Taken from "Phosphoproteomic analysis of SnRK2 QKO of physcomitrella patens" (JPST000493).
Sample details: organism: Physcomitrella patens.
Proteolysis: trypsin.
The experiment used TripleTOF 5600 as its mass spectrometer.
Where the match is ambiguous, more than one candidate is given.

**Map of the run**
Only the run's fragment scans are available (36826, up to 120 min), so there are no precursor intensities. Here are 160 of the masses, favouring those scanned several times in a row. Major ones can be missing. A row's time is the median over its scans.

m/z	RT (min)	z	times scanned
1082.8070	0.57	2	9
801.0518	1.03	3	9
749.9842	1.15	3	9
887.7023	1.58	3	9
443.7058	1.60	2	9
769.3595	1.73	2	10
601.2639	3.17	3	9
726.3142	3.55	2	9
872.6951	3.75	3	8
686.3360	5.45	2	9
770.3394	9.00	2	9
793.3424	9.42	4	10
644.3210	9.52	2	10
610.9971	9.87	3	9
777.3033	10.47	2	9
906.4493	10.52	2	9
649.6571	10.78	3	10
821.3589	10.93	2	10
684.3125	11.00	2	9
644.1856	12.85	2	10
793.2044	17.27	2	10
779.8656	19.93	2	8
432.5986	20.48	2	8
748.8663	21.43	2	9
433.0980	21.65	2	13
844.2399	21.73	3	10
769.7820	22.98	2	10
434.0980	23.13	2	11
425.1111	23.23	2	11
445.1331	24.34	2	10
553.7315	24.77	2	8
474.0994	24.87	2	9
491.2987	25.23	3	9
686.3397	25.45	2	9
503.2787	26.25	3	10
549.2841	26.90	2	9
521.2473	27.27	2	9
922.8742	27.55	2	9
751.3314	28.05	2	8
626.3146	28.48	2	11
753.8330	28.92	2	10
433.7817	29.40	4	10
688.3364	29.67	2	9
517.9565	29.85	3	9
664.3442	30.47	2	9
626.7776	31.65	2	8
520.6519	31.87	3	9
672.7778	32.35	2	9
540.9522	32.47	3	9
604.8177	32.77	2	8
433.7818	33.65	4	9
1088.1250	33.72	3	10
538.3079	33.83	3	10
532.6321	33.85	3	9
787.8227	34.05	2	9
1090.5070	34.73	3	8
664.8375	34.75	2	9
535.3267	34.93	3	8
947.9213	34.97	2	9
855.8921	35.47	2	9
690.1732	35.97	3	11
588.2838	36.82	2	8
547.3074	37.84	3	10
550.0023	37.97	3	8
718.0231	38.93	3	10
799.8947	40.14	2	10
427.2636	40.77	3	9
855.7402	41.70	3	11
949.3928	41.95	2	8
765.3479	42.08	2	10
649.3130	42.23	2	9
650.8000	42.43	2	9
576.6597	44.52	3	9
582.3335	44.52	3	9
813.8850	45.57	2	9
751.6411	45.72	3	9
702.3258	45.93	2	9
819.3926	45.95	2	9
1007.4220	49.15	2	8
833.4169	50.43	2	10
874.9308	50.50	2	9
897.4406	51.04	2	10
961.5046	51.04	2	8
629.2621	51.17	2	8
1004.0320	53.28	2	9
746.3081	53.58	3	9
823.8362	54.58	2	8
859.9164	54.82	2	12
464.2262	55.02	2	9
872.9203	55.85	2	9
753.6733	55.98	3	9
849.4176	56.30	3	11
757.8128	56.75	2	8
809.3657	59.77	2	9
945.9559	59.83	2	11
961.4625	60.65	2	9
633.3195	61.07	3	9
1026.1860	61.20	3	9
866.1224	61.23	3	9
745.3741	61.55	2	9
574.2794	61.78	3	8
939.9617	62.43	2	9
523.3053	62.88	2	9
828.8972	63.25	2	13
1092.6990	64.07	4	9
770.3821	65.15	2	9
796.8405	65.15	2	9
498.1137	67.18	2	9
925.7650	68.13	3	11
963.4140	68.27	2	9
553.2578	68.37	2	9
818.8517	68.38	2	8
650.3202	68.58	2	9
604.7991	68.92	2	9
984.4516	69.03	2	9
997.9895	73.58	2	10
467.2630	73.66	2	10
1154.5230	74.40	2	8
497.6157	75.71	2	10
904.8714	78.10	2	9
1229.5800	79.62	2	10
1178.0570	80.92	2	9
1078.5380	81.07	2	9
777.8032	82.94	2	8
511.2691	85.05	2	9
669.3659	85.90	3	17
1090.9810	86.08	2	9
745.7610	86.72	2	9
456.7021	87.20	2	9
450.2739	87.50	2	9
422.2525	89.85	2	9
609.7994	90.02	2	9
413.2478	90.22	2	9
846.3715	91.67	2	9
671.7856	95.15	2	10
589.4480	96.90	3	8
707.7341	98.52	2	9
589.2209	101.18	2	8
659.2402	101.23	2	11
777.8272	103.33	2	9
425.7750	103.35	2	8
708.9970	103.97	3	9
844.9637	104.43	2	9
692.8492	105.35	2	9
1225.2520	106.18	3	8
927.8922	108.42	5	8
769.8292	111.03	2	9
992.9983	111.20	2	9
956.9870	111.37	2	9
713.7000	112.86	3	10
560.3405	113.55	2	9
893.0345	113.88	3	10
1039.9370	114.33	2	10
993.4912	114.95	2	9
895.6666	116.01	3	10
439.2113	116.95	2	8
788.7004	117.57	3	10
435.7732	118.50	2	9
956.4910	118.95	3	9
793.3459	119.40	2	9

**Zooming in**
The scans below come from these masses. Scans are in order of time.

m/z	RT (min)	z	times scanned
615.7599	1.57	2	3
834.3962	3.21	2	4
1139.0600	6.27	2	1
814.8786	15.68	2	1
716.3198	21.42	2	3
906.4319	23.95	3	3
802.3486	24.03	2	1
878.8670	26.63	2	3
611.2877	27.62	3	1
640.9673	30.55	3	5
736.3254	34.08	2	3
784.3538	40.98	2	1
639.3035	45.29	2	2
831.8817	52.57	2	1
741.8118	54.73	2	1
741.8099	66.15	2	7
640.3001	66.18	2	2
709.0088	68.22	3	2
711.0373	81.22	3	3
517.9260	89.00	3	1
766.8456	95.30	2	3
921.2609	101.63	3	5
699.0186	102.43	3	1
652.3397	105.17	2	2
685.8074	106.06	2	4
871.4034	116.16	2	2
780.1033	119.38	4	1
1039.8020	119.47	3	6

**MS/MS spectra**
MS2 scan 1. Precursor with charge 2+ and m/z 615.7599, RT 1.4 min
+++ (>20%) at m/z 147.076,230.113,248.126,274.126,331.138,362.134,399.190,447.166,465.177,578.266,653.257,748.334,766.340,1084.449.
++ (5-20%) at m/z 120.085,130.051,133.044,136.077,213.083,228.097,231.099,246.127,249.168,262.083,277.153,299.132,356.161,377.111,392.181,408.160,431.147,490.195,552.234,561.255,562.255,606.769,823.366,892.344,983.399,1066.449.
Shortlist: {"IYDTC[Carbamidomethyl]IGC[Carbamidomethyl]TQ": "99%"}
Labelled peaks:
* 130.051 = y1-NH3
* 133.044 = imm C(cam)
* 136.077 = imm Y
* 147.076 = y1
* 230.113 = y2-H2O
* 231.099 = y2-NH3
* 248.126 = y2
* 262.083 = internal-TC[Carbamidomethyl]
* 277.153 = b2
* 377.111 = internal-DTC[Carbamidomethyl]
* 392.181 = b3
* 408.160 = y3
* 447.166 = y4-H2O
* 465.177 = y4
* 490.195 = internal-DTC[Carbamidomethyl]I
* 578.266 = y5
* 653.257 = b5
* 748.334 = b6-H2O
* 766.340 = b6
* 823.366 = b7
* 983.399 = b8
* 1066.449 = b9-H2O
* 1084.449 = b9

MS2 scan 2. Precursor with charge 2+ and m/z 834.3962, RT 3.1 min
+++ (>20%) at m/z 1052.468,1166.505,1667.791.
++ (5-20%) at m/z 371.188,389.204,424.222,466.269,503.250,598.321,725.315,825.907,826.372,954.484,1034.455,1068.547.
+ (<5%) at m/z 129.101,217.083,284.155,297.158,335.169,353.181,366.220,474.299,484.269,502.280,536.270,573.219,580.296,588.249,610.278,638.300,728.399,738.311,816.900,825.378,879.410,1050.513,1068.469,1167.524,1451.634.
Shortlist: {"ISTSINPETSVQS[Phospho]PK": "90%"}
Labelled peaks:
* 129.101 = y1-H2O
* 371.188 = b4-H2O
* 389.204 = b4
* 484.269 = b5-H2O
* 502.280 = b5
* 598.321 = b6-H2O
* 638.300 = y5
* 725.315 = y6
* 728.399 = y7-H3PO4
* 825.378 = prec-H2O++
* 826.372 = y7
* 954.484 = y9-H3PO4
* 1034.455 = y9-H2O
* 1052.468 = y9
* 1068.547 = y10-H3PO4
* 1166.505 = y10
* 1667.791 = prec

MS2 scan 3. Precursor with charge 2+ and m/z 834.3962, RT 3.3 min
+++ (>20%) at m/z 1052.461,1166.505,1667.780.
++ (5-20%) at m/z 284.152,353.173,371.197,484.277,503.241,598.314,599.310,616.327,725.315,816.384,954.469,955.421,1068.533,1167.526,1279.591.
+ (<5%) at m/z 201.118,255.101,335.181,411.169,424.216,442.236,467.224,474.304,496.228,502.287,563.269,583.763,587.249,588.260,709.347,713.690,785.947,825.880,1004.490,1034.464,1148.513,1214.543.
Same precursor as scan 2 and at about the same time. Recurring here: scan 2's b5, y6, y9 and y10.
Shortlist: {"ISTSINPETSVQS[Phospho]PK": "85%", "another sequence or form": "15%"}
Labelled peaks:
* 371.197 = b4-H2O
* 411.169 = y3
* 484.277 = b5-H2O
* 502.287 = b5
* 583.763 = y10++
* 598.314 = b6-H2O
* 599.310 = b6-NH3
* 616.327 = b6
* 725.315 = y6
* 825.880 = prec-NH3++
* 955.421 = y8
* 1034.464 = y9-H2O
* 1052.461 = y9
* 1068.533 = y10-H3PO4
* 1148.513 = y10-H2O
* 1166.505 = y10
* 1279.591 = y11
* 1667.780 = prec

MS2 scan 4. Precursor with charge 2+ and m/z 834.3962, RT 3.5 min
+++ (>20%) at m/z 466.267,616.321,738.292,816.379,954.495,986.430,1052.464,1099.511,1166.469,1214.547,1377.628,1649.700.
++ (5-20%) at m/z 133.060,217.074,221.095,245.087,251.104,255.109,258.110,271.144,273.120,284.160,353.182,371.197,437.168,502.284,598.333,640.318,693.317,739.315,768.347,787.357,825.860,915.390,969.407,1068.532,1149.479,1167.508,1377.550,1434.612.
The same precursor as scan 3 and at about the same time. The peaks in common include scan 3's b5, b6 and y9.
Shortlist: {"ISTSINPETSVQS[Phospho]PK": "55%", "another sequence or form": "45%"}
Labelled peaks:
* 284.160 = b3-H2O
* 371.197 = b4-H2O
* 502.284 = b5
* 616.321 = b6
* 954.495 = y9-H3PO4
* 1052.464 = y9
* 1068.532 = y10-H3PO4
* 1149.479 = y10-NH3

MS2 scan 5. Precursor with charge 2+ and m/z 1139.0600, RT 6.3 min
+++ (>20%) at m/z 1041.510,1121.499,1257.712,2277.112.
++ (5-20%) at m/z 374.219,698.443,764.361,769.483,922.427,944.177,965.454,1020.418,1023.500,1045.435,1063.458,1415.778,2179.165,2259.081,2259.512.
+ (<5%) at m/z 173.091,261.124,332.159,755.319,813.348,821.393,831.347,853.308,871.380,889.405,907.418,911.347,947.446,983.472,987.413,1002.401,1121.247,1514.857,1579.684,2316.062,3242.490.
Shortlist: {"M[Oxidation]LAYS[Phospho]TVGTPDYIAPEVLLK": "55%", "M[Oxidation]LAYST[Phospho]VGTPDYIAPEVLLK": "30%"}
Labelled peaks (first sequence):
* 261.124 = b2
* 332.159 = b3
* 698.443 = y6
* 764.361 = b7-H3PO4
* 769.483 = y7
* 821.393 = b8-H3PO4
* 922.427 = b9-H3PO4
* 1002.401 = b9-H2O
* 1020.418 = b9
* 1257.712 = y11
* 1415.778 = y13
* 1514.857 = y14
* 1579.684 = b14
* 2277.112 = prec

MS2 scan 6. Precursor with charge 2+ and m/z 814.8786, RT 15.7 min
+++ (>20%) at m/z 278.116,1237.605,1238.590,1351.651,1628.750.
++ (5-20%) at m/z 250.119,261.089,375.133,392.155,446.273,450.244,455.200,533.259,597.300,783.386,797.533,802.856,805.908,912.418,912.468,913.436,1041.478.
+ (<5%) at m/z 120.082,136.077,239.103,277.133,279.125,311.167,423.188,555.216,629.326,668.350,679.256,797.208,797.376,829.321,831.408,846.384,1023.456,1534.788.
Shortlist: {"NYNPVEEWFFQR": "99%"}
Labelled peaks:
* 120.082 = imm F
* 136.077 = imm Y
* 250.119 = a2
* 261.089 = b2-NH3
* 278.116 = b2
* 375.133 = b3-NH3
* 392.155 = b3
* 450.244 = y3
* 783.386 = y5
* 829.321 = b7-NH3
* 912.418 = y6
* 1023.456 = y7-H2O
* 1041.478 = y7
* 1237.605 = y9
* 1351.651 = y10
* 1628.750 = prec

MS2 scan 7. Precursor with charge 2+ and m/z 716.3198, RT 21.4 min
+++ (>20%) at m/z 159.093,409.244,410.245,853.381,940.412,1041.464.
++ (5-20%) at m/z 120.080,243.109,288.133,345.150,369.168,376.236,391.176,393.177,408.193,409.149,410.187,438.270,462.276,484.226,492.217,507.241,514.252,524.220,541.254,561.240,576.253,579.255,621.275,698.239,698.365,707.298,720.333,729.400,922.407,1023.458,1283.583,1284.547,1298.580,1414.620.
Shortlist: {"FGWTSPNTGHNVD": "85%", "another sequence or form": "15%"}
Labelled peaks:
* 120.080 = imm F
* 159.093 = imm W
* 288.133 = internal-WT
* 391.176 = b3
* 492.217 = b4
* 524.220 = y5-NH3
* 561.240 = b5-H2O
* 579.255 = b5
* 621.275 = internal-PNTGHN
* 853.381 = y8
* 922.407 = y9-H2O
* 940.412 = y9
* 1023.458 = y10-H2O
* 1041.464 = y10
* 1284.547 = y12
* 1298.580 = b12

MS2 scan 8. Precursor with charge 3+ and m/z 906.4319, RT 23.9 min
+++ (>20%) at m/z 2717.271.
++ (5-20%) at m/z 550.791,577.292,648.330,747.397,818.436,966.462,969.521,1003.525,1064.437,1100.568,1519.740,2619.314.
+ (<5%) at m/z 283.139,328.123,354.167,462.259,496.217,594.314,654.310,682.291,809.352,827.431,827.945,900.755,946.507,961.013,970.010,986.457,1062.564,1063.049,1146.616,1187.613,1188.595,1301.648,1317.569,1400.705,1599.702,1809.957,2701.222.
Shortlist: {"S[Phospho]GSGGPAWQRPGVVNSPGQAVASGSQAK": "60%", "SGS[Phospho]GGPAWQRPGVVNSPGQAVASGSQAK": "40%"}
Labelled peaks (first sequence):
* 283.139 = internal-PGQ
* 328.123 = b5-H3PO4
* 496.217 = b7-H3PO4
* 550.791 = y12++
* 577.292 = y6
* 594.314 = y13++
* 648.330 = y7
* 682.291 = b8-H3PO4
* 747.397 = y8
* 809.352 = b16++
* 818.436 = y9
* 827.431 = y18++
* 900.755 = prec-NH3+++
* 946.507 = y10
* 961.013 = y20-NH3++
* 966.462 = b10-H3PO4
* 969.521 = y20++
* 1003.525 = y11
* 1062.564 = y21++
* 1064.437 = b10
* 1100.568 = y12
* 1146.616 = y23++
* 1187.613 = y13
* 1301.648 = y14
* 1317.569 = b13
* 1400.705 = y15
* 1519.740 = b16-H3PO4
* 1599.702 = b16-H2O
* 1809.957 = y19
* 2717.271 = prec

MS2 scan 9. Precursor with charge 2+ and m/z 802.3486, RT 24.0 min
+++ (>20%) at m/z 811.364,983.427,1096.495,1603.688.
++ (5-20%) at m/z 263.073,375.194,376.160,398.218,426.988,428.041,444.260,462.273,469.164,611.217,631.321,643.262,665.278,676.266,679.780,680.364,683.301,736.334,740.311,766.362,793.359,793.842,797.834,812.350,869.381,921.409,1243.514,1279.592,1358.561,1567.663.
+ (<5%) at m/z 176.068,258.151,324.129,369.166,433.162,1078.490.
Shortlist: {"HESDTLGAGDIM[Oxidation]DLN": "99%"}
Labelled peaks:
* 469.164 = b4
* 665.278 = b6-H2O
* 679.780 = b13++
* 683.301 = b6
* 736.334 = b14++
* 740.311 = b7
* 793.359 = prec-H2O++
* 793.842 = prec-NH3++
* 811.364 = b8
* 921.409 = y9
* 1078.490 = b11-H2O
* 1096.495 = b11
* 1243.514 = b12
* 1358.561 = b13
* 1603.688 = prec

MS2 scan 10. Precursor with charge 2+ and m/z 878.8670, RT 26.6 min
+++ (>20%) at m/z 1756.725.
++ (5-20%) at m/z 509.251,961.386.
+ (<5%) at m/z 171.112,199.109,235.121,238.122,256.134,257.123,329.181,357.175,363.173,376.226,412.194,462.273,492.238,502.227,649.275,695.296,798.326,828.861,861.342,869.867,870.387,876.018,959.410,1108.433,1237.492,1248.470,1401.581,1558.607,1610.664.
Shortlist: {"TPGTYEFYC[Carbamidomethyl]EPHQGA": "99%"}
Labelled peaks:
* 171.112 = a2
* 199.109 = b2
* 238.122 = b3-H2O
* 256.134 = b3
* 257.123 = y3-H2O
* 329.181 = a4
* 357.175 = b4
* 412.194 = y4
* 502.227 = b5-H2O
* 509.251 = y5
* 649.275 = b6
* 798.326 = y7
* 869.867 = prec-H2O++
* 959.410 = b8
* 961.386 = y8
* 1108.433 = y9
* 1237.492 = y10
* 1248.470 = b10
* 1558.607 = y13
* 1610.664 = b13
* 1756.725 = prec

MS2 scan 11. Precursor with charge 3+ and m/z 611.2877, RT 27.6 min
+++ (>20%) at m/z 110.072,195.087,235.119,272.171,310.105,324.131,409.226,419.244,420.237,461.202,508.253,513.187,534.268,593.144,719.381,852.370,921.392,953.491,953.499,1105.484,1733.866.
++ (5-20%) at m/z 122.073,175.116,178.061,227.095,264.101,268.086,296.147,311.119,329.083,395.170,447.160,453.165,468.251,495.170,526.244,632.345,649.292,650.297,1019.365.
Shortlist: {"GHEALSSVPHSLS[Phospho]FQR": "90%", "GHEALSSVPHS[Phospho]LSFQR": "10%"}
Labelled peaks (first sequence):
* 110.072 = imm H
* 175.116 = y1
* 195.087 = b2
* 324.131 = b3
* 395.170 = b4
* 508.253 = b5
* 526.244 = y8++
* 632.345 = y5-H3PO4
* 719.381 = y6-H3PO4
* 953.499 = y8-H3PO4

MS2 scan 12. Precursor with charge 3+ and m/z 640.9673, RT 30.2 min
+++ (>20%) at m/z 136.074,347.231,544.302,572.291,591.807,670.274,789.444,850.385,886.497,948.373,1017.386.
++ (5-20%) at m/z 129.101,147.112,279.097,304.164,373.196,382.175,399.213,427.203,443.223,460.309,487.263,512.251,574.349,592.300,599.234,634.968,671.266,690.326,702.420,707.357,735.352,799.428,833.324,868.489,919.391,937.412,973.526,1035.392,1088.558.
Shortlist: {"RFS[Phospho]AGAYDSPSQNISIK": "99%"}
Labelled peaks:
* 129.101 = y1-H2O
* 136.074 = imm Y
* 147.112 = y1
* 279.097 = internal-YD
* 347.231 = y3
* 373.196 = b3-H3PO4
* 443.223 = internal-SQNI
* 460.309 = y4
* 487.263 = y9++
* 572.291 = b6-H3PO4
* 574.349 = y5
* 599.234 = b5
* 634.968 = prec-H2O+++
* 670.274 = b6
* 702.420 = y6
* 735.352 = b7-H3PO4
* 789.444 = y7
* 833.324 = b7
* 850.385 = b8-H3PO4
* 868.489 = y8-H2O
* 886.497 = y8
* 937.412 = b9-H3PO4
* 948.373 = b8
* 973.526 = y9
* 1017.386 = b9-H2O
* 1035.392 = b9
* 1088.558 = y10

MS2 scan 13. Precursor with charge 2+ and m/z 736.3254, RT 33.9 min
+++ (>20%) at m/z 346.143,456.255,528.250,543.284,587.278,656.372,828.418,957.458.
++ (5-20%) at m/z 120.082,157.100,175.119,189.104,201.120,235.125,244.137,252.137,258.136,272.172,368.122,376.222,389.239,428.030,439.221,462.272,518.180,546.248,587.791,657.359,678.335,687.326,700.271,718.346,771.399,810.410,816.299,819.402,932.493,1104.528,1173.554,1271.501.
Shortlist: {"LSS[Phospho]FEGDLSPSPR": "95%"}
Labelled peaks:
* 120.082 = imm F
* 175.119 = y1
* 201.120 = b2
* 272.172 = y2
* 368.122 = b3
* 439.221 = y4-NH3
* 456.255 = y4
* 543.284 = y5
* 546.248 = b5-H3PO4
* 587.278 = y11-H3PO4++
* 656.372 = y6
* 687.326 = prec-H3PO4++
* 771.399 = y7
* 810.410 = y8-H2O
* 828.418 = y8
* 957.458 = y9
* 1104.528 = y10
* 1173.554 = y11-H3PO4

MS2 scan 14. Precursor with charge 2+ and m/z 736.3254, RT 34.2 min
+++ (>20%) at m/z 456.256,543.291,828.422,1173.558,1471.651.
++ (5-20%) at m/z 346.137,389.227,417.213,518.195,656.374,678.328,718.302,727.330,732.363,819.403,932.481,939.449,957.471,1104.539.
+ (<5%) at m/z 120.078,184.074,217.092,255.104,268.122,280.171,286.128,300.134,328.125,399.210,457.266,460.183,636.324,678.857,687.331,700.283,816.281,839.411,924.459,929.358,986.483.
Same precursor as scan 13 and at about the same time. Recurring here: scan 13's y4, y5, y6, y8, y9 and y10.
Shortlist: {"LSS[Phospho]FEGDLSPSPR": "85%", "LS[Phospho]SFEGDLSPSPR": "15%"}
Labelled peaks (first sequence):
* 417.213 = b4-H3PO4
* 456.256 = y4
* 543.291 = y5
* 656.374 = y6
* 687.331 = prec-H3PO4++
* 718.302 = b7-H3PO4
* 727.330 = prec-H2O++
* 816.281 = b7
* 828.422 = y8
* 929.358 = b8
* 939.449 = y9-H2O
* 957.471 = y9
* 1104.539 = y10
* 1173.558 = y11-H3PO4
* 1471.651 = prec

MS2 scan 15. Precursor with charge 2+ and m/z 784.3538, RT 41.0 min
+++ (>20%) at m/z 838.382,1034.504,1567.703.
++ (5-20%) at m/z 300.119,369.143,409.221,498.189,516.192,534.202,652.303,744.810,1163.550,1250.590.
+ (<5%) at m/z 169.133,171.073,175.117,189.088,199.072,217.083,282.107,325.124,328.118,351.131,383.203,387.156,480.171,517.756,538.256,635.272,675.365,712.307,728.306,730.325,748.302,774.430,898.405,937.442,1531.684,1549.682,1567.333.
Shortlist: {"ESTSEPVWNESFR": "99%"}
Labelled peaks:
* 175.117 = y1
* 189.088 = a2
* 199.072 = b2-H2O
* 217.083 = b2
* 300.119 = b3-H2O
* 387.156 = b4-H2O
* 409.221 = y3
* 516.192 = b5-H2O
* 517.756 = y8++
* 534.202 = b5
* 538.256 = y4
* 635.272 = y5-NH3
* 652.303 = y5
* 712.307 = b7-H2O
* 730.325 = b7
* 838.382 = y6
* 898.405 = b8-H2O
* 937.442 = y7
* 1034.504 = y8
* 1163.550 = y9
* 1250.590 = y10
* 1567.703 = prec

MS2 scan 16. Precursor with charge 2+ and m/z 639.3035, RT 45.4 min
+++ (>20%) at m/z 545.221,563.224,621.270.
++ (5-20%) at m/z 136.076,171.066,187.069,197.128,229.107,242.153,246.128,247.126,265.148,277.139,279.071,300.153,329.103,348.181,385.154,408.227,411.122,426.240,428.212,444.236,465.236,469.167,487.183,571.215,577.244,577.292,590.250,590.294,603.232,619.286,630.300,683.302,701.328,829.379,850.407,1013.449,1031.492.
Shortlist: {"GELQC[Carbamidomethyl]IGATTLD": "70%", "GELQC[Carbamidomethyl]IGATTID": "30%"}
Labelled peaks (first sequence):
* 187.069 = b2
* 247.126 = y2
* 300.153 = b3
* 348.181 = y3
* 428.212 = b4
* 571.215 = b5-NH3
* 577.292 = y6
* 630.300 = prec-H2O++
* 701.328 = b6
* 829.379 = b8
* 850.407 = y8
* 1031.492 = b10

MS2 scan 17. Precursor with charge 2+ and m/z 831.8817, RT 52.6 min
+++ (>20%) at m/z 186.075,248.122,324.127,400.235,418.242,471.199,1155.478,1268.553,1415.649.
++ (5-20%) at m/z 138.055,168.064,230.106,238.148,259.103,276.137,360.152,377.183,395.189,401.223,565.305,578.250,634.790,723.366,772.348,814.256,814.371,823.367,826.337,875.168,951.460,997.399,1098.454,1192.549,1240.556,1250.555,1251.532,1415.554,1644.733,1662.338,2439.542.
Shortlist: {"HADFPGSNNGTGLFQT": "99%"}
Labelled peaks:
* 248.122 = y2
* 259.103 = internal-GSN
* 324.127 = b3
* 360.152 = internal-DFP
* 377.183 = y3-H2O
* 395.189 = y3
* 471.199 = b4
* 565.305 = y5
* 578.250 = b12++
* 634.790 = b13++
* 723.366 = y7
* 772.348 = b15++
* 823.367 = prec-NH3++
* 826.337 = b8
* 951.460 = y9
* 997.399 = b10
* 1098.454 = b11
* 1155.478 = b12
* 1192.549 = y12
* 1250.555 = b13-H2O
* 1251.532 = b13-NH3
* 1268.553 = b13
* 1415.649 = b14

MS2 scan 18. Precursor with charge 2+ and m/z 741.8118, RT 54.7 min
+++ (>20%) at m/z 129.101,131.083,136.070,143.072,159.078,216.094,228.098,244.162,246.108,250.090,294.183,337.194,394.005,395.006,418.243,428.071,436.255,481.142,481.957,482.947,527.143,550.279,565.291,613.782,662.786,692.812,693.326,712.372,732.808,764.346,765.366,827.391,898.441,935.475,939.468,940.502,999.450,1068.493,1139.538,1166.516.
Shortlist: {"SASAS[Phospho]TADFEAAFK": "95%", "SASAST[Phospho]ADFEAAFK": "5%"}
Labelled peaks (first sequence):
* 131.083 = a2
* 159.078 = b2
* 228.098 = b3-H2O
* 246.108 = b3
* 294.183 = y2
* 436.255 = y4
* 565.291 = y5
* 613.782 = y12-H3PO4++
* 662.786 = y12++
* 692.812 = prec-H3PO4++
* 712.372 = y6
* 732.808 = prec-H2O++
* 827.391 = y7
* 898.441 = y8
* 1068.493 = y10-H3PO4
* 1139.538 = y11-H3PO4

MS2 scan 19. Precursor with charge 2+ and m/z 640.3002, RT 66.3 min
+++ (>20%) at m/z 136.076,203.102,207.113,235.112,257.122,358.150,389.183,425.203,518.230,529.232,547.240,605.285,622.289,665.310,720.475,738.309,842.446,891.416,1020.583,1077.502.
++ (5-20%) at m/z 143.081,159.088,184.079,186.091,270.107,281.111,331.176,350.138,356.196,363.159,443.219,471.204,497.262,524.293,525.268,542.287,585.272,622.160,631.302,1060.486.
Shortlist: {"AANVSVEGYWPS": "99%"}
Labelled peaks:
* 136.076 = imm Y
* 143.081 = b2
* 203.102 = y2
* 257.122 = b3
* 356.196 = b4
* 389.183 = y3
* 443.219 = b5
* 525.268 = b6-NH3
* 542.287 = b6
* 631.302 = prec-H2O++
* 738.309 = y6
* 891.416 = b9
* 1060.486 = b10-NH3
* 1077.502 = b10

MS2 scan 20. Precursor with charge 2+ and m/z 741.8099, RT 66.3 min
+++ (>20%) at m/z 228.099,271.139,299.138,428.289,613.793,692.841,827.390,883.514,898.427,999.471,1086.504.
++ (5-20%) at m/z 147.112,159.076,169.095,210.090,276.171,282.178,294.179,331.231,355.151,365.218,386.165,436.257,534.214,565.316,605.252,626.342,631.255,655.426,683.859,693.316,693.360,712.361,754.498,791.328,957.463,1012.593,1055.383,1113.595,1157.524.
Same precursor as scan 18, but 12 min later. A modification may sit on another residue here, which would move the fragments between the two sites. Recurring here: that scan's b2, y2, y4, y6, y7 and y8.
Shortlist: {"SAS[Phospho]ASTADFEAAFK": "90%", "S[Phospho]ASASTADFEAAFK": "5%"}
Labelled peaks (first sequence):
* 147.112 = y1
* 159.076 = b2
* 228.099 = b3-H3PO4
* 276.171 = y2-H2O
* 294.179 = y2
* 299.138 = b4-H3PO4
* 365.218 = y3
* 386.165 = b5-H3PO4
* 436.257 = y4
* 613.793 = y12-H3PO4++
* 712.361 = y6
* 827.390 = y7
* 898.427 = y8
* 999.471 = y9
* 1086.504 = y10

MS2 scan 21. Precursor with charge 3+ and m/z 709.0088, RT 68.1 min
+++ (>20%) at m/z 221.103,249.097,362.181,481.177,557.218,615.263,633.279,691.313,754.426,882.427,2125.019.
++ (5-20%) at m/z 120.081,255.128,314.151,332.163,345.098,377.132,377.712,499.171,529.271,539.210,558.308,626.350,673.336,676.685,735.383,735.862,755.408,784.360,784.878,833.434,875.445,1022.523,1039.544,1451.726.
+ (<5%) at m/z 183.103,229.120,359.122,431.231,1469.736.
Shortlist: {"[Gln->pyro-Glu]-QHLPVPSFVESS[Phospho]PPRQEK": "35%", "[Gln->pyro-Glu]-QHLPVPS[Phospho]FVESSPPRQEK": "15%", "[Gln->pyro-Glu]-QHLPVPSFVES[Phospho]SPPRQEK": "5%", "another sequence or form": "45%"}
Labelled peaks (first sequence):
* 120.081 = imm F
* 221.103 = a2
* 249.097 = b2
* 314.151 = internal-PSF-H2O
* 332.163 = internal-PSF
* 362.181 = b3
* 377.712 = y6++
* 431.231 = internal-VPSF
* 558.308 = b5
* 735.383 = y13-H3PO4++
* 754.426 = y6
* 784.360 = y13++
* 833.434 = y15-H3PO4++
* 882.427 = y15++
* 1469.736 = y13-H3PO4
* 2125.019 = prec

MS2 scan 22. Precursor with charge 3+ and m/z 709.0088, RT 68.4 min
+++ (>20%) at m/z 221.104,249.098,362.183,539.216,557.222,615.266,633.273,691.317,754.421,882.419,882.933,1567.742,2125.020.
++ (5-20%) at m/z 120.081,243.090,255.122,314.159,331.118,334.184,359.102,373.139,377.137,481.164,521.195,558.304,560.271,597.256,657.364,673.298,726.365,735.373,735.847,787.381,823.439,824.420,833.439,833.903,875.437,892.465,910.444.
Shortlist: {"[Gln->pyro-Glu]-QHLPVPSFVESS[Phospho]PPRQEK": "80%", "[Gln->pyro-Glu]-QHLPVPSFVES[Phospho]SPPRQEK": "5%", "another sequence or form": "15%"}
Labelled peaks (first sequence):
* 120.081 = imm F
* 221.104 = a2
* 249.098 = b2
* 334.184 = a3
* 362.183 = b3
* 558.304 = b5
* 560.271 = internal-PSFVE
* 657.364 = y5
* 735.373 = y13-H3PO4++
* 735.847 = y12++
* 754.421 = y6
* 823.439 = y7-H3PO4
* 833.439 = y15-H3PO4++
* 833.903 = y14++
* 882.419 = y15++
* 1567.742 = y13
* 2125.020 = prec

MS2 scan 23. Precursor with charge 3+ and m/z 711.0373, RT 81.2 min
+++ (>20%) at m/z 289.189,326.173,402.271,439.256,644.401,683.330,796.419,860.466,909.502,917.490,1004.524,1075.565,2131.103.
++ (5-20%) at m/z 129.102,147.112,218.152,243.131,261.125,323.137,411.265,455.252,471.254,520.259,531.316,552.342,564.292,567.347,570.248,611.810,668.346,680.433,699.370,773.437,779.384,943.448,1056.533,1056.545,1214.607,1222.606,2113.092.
Shortlist: {"DNKPDLILM[Oxidation]ASGSELEIAAK": "99%"}
Labelled peaks:
* 129.102 = y1-H2O
* 147.112 = y1
* 218.152 = y2
* 261.125 = internal-LM[Oxidation]
* 289.189 = y3
* 326.173 = internal-PDL
* 402.271 = y4
* 439.256 = internal-PDLI
* 455.252 = b8++
* 520.259 = b9-NH3++
* 531.316 = y5
* 552.342 = internal-PDLIL
* 564.292 = b10++
* 570.248 = b5
* 611.810 = y12++
* 644.401 = y6
* 668.346 = y13++
* 683.330 = b6
* 699.370 = internal-PDLILM[Oxidation]
* 773.437 = y7
* 779.384 = b7-NH3
* 796.419 = b7
* 860.466 = y8
* 909.502 = b8
* 917.490 = y9
* 1004.524 = y10
* 1056.545 = b9
* 1075.565 = y11
* 1214.607 = b11
* 1222.606 = y12
* 2131.103 = prec

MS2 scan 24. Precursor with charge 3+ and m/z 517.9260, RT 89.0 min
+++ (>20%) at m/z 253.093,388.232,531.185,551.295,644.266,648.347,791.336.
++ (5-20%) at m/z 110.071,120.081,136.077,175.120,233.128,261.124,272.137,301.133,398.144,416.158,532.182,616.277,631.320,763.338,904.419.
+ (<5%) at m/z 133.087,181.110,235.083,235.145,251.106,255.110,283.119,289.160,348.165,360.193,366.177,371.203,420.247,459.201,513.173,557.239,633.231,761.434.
Shortlist: {"DYHDIFLPYVNR": "98%"}
Labelled peaks:
* 110.071 = imm H
* 120.081 = imm F
* 136.077 = imm Y
* 175.120 = y1
* 233.128 = internal-PY-CO
* 251.106 = a2
* 253.093 = internal-HD
* 261.124 = internal-PY
* 272.137 = y2-NH3
* 289.160 = y2
* 360.193 = internal-PYV
* 366.177 = internal-HDI
* 371.203 = y3-NH3
* 388.232 = y3
* 398.144 = b3-H2O
* 416.158 = b3
* 513.173 = b4-H2O
* 531.185 = b4
* 551.295 = y4
* 616.277 = a5
* 631.320 = y5-NH3
* 644.266 = b5
* 648.347 = y5
* 761.434 = y6
* 763.338 = a6
* 791.336 = b6
* 904.419 = b7

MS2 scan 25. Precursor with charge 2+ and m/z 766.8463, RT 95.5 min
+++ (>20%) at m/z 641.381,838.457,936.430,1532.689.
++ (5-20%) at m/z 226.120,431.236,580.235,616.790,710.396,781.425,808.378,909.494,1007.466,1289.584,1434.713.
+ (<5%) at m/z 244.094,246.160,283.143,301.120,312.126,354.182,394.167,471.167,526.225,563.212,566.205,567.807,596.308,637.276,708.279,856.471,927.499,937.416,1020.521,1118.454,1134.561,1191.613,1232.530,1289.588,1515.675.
Shortlist: {"NEGPQAGAS[Phospho]PLGQAR": "99%"}
Labelled peaks:
* 226.120 = internal-PQ
* 244.094 = b2
* 246.160 = y2
* 431.236 = y4
* 526.225 = b5
* 567.807 = y12-H3PO4++
* 580.235 = b6-NH3
* 596.308 = y13-H3PO4++
* 616.790 = y12++
* 641.381 = y6
* 710.396 = y7-H3PO4
* 781.425 = y8-H3PO4
* 808.378 = y7
* 838.457 = y9-H3PO4
* 909.494 = y10-H3PO4
* 936.430 = y9
* 1007.466 = y10
* 1191.613 = y13-H3PO4
* 1289.588 = y13
* 1532.689 = prec

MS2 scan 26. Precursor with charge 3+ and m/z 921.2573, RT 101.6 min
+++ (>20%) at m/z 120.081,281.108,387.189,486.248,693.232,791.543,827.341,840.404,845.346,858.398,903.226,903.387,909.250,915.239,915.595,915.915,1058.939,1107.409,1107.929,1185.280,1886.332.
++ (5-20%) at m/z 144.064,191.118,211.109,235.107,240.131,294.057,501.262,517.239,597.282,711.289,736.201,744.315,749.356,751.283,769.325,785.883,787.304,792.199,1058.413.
Shortlist: no peptide assigned

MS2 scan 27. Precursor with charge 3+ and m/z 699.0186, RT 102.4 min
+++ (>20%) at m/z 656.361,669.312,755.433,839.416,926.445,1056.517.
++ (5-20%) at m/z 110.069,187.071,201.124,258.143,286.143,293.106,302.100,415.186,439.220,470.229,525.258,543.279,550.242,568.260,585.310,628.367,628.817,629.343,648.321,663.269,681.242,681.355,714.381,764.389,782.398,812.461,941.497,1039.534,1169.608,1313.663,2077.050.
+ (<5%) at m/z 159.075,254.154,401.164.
Shortlist: {"KGVEEIVGEDLSGLTEYEK": "99%"}
Labelled peaks:
* 159.075 = internal-GE-CO
* 187.071 = internal-GE
* 201.124 = internal-LS
* 258.143 = y2-H2O
* 286.143 = internal-GVE
* 302.100 = internal-GED
* 415.186 = internal-GVEE
* 439.220 = y3
* 543.279 = b5
* 568.260 = y4
* 585.310 = b11++
* 628.367 = a6
* 628.817 = b12++
* 648.321 = b13-H2O++
* 656.361 = b6
* 669.312 = y5
* 755.433 = b7
* 764.389 = b15++
* 782.398 = y6
* 812.461 = b8
* 839.416 = y7
* 926.445 = y8
* 941.497 = b9
* 1039.534 = y9
* 1056.517 = b10
* 1169.608 = b11
* 1313.663 = b13

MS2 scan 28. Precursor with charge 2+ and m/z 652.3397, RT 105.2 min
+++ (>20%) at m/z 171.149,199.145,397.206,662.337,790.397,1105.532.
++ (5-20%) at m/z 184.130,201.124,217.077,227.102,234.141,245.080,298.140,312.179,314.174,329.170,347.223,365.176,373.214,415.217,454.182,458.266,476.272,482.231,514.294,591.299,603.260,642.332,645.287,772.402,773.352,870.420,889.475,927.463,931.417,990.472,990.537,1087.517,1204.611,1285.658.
Shortlist: {"VVDTVQADELSK": "99%"}
Labelled peaks:
* 171.149 = a2
* 199.145 = b2
* 201.124 = internal-TV
* 234.141 = y2
* 314.174 = b3
* 347.223 = y3
* 397.206 = b4-H2O
* 415.217 = b4
* 458.266 = y4-H2O
* 476.272 = y4
* 514.294 = b5
* 591.299 = y5
* 662.337 = y6
* 790.397 = y7
* 889.475 = y8
* 1087.517 = y10-H2O
* 1105.532 = y10
* 1204.611 = y11

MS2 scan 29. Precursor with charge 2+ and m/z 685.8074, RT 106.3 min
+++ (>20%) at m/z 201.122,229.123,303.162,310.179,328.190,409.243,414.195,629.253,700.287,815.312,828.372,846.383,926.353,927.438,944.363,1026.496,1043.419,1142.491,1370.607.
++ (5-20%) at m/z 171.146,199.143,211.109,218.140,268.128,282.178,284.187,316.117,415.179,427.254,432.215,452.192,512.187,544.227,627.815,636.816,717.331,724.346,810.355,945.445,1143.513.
Shortlist: {"EVVVEDAVESS[Phospho]K": "70%", "EVVVEDAVES[Phospho]SK": "30%"}
Labelled peaks (first sequence):
* 199.143 = internal-VV
* 201.122 = a2
* 211.109 = b2-H2O
* 303.162 = y3-H3PO4
* 310.179 = b3-H2O
* 328.190 = b3
* 409.243 = b4-H2O
* 415.179 = internal-VEDA
* 427.254 = b4
* 432.215 = y4-H3PO4
* 629.253 = y5
* 636.816 = prec-H3PO4++
* 700.287 = y6
* 717.331 = y7-H3PO4
* 724.346 = b7-H2O
* 815.312 = y7
* 846.383 = y8-H3PO4
* 926.353 = y8-H2O
* 944.363 = y8
* 945.445 = y9-H3PO4
* 1043.419 = y9
* 1142.491 = y10
* 1370.607 = prec

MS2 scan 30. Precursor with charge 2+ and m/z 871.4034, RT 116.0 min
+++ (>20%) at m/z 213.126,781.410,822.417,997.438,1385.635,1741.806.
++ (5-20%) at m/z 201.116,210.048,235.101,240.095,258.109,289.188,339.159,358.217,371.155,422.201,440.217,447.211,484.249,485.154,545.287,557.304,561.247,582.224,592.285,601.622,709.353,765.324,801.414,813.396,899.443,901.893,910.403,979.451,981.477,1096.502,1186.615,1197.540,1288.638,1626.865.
Shortlist: {"EQVTSTVSSLQGS[Phospho]PGGK": "99%"}
Labelled peaks:
* 240.095 = b2-H2O
* 258.109 = b2
* 440.217 = b4-H2O
* 484.249 = y6-H3PO4
* 582.224 = y6
* 822.417 = prec-H3PO4++
* 899.443 = y10-H3PO4
* 910.403 = y9
* 997.438 = y10
* 1096.502 = y11
* 1186.615 = y13-H3PO4
* 1197.540 = y12
* 1385.635 = y14
* 1741.806 = prec

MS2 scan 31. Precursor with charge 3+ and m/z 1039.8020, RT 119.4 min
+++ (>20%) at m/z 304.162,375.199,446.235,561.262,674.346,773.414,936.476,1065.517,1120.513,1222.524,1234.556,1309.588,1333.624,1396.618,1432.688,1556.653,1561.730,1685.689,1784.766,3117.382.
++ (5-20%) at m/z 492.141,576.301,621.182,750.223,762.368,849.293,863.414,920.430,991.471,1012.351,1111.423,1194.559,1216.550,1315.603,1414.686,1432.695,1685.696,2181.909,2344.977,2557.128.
Shortlist: {"VTFLDGETGAENVVEC[Carbamidomethyl]SDEEYVLDAAER": "99%"}
Labelled peaks:
* 304.162 = y2
* 375.199 = y3
* 446.235 = y4
* 492.141 = internal-EC[Carbamidomethyl]SD
* 561.262 = y5
* 576.301 = b5
* 674.346 = y6
* 762.368 = b7
* 773.414 = y7
* 863.414 = b8
* 920.430 = b9
* 936.476 = y8
* 991.471 = b10
* 1065.517 = y9
* 1120.513 = b11
* 1194.559 = y10
* 1216.550 = b12-H2O
* 1234.556 = b12
* 1309.588 = y11
* 1315.603 = b13-H2O
* 1333.624 = b13
* 1396.618 = y12
* 1414.686 = b14-H2O
* 1432.695 = b14
* 1556.653 = y13
* 1561.730 = b15
* 1685.696 = y14
* 1784.766 = y15
* 2181.909 = b20
* 2344.977 = b21
* 2557.128 = b23
* 3117.382 = prec

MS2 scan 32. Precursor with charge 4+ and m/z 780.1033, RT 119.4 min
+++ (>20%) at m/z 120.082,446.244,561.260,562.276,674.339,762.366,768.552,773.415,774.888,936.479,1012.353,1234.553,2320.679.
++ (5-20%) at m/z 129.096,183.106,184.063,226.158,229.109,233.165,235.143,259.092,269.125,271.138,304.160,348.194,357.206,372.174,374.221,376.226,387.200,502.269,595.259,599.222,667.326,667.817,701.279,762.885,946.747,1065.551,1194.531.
The same neutral mass as scan 31, at another charge and at about the same time. Shared peaks include that scan's b7, b12, y2, y4, y5, y6, y7 and y8.
Shortlist: {"VTFLDGETGAENVVEC[Carbamidomethyl]SDEEYVLDAAER": "90%"}
Labelled peaks:
* 120.082 = imm F
* 259.092 = internal-EE
* 304.160 = y2
* 348.194 = b3
* 446.244 = y4
* 561.260 = y5
* 674.339 = y6
* 762.366 = b7
* 773.415 = y7
* 936.479 = y8
* 1234.553 = b12

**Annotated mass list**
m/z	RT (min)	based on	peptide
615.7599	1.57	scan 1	IYDTC[Carbamidomethyl]IGC[Carbamidomethyl]TQ
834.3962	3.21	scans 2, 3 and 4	ISTSINPETSVQS[Phospho]PK
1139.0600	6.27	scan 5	M[Oxidation]LAYS[Phospho]TVGTPDYIAPEVLLK (site uncertain)
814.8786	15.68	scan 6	NYNPVEEWFFQR
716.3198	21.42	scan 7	FGWTSPNTGHNVD
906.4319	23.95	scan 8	S[Phospho]GSGGPAWQRPGVVNSPGQAVASGSQAK (site uncertain)
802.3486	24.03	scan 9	HESDTLGAGDIM[Oxidation]DLN
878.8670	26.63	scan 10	TPGTYEFYC[Carbamidomethyl]EPHQGA
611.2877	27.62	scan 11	GHEALSSVPHSLS[Phospho]FQR (site uncertain)
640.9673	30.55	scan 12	RFS[Phospho]AGAYDSPSQNISIK
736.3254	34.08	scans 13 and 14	LSS[Phospho]FEGDLSPSPR
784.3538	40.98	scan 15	ESTSEPVWNESFR
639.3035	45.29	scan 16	GELQC[Carbamidomethyl]IGATTLD (I or L uncertain)
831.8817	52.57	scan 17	HADFPGSNNGTGLFQT
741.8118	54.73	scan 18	SASAS[Phospho]TADFEAAFK (site uncertain)
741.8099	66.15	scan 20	SAS[Phospho]ASTADFEAAFK (site uncertain)
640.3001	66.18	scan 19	AANVSVEGYWPS
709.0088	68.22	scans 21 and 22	[Gln->pyro-Glu]-QHLPVPSFVESS[Phospho]PPRQEK (site uncertain)
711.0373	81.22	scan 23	DNKPDLILM[Oxidation]ASGSELEIAAK
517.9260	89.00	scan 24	DYHDIFLPYVNR
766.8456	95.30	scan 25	NEGPQAGAS[Phospho]PLGQAR
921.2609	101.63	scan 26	unlabelled
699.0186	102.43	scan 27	KGVEEIVGEDLSGLTEYEK
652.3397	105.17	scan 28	VVDTVQADELSK
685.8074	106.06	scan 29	EVVVEDAVESS[Phospho]K (site uncertain)
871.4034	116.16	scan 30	EQVTSTVSSLQGS[Phospho]PGGK
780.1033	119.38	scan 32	VTFLDGETGAENVVEC[Carbamidomethyl]SDEEYVLDAAER
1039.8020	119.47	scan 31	VTFLDGETGAENVVEC[Carbamidomethyl]SDEEYVLDAAER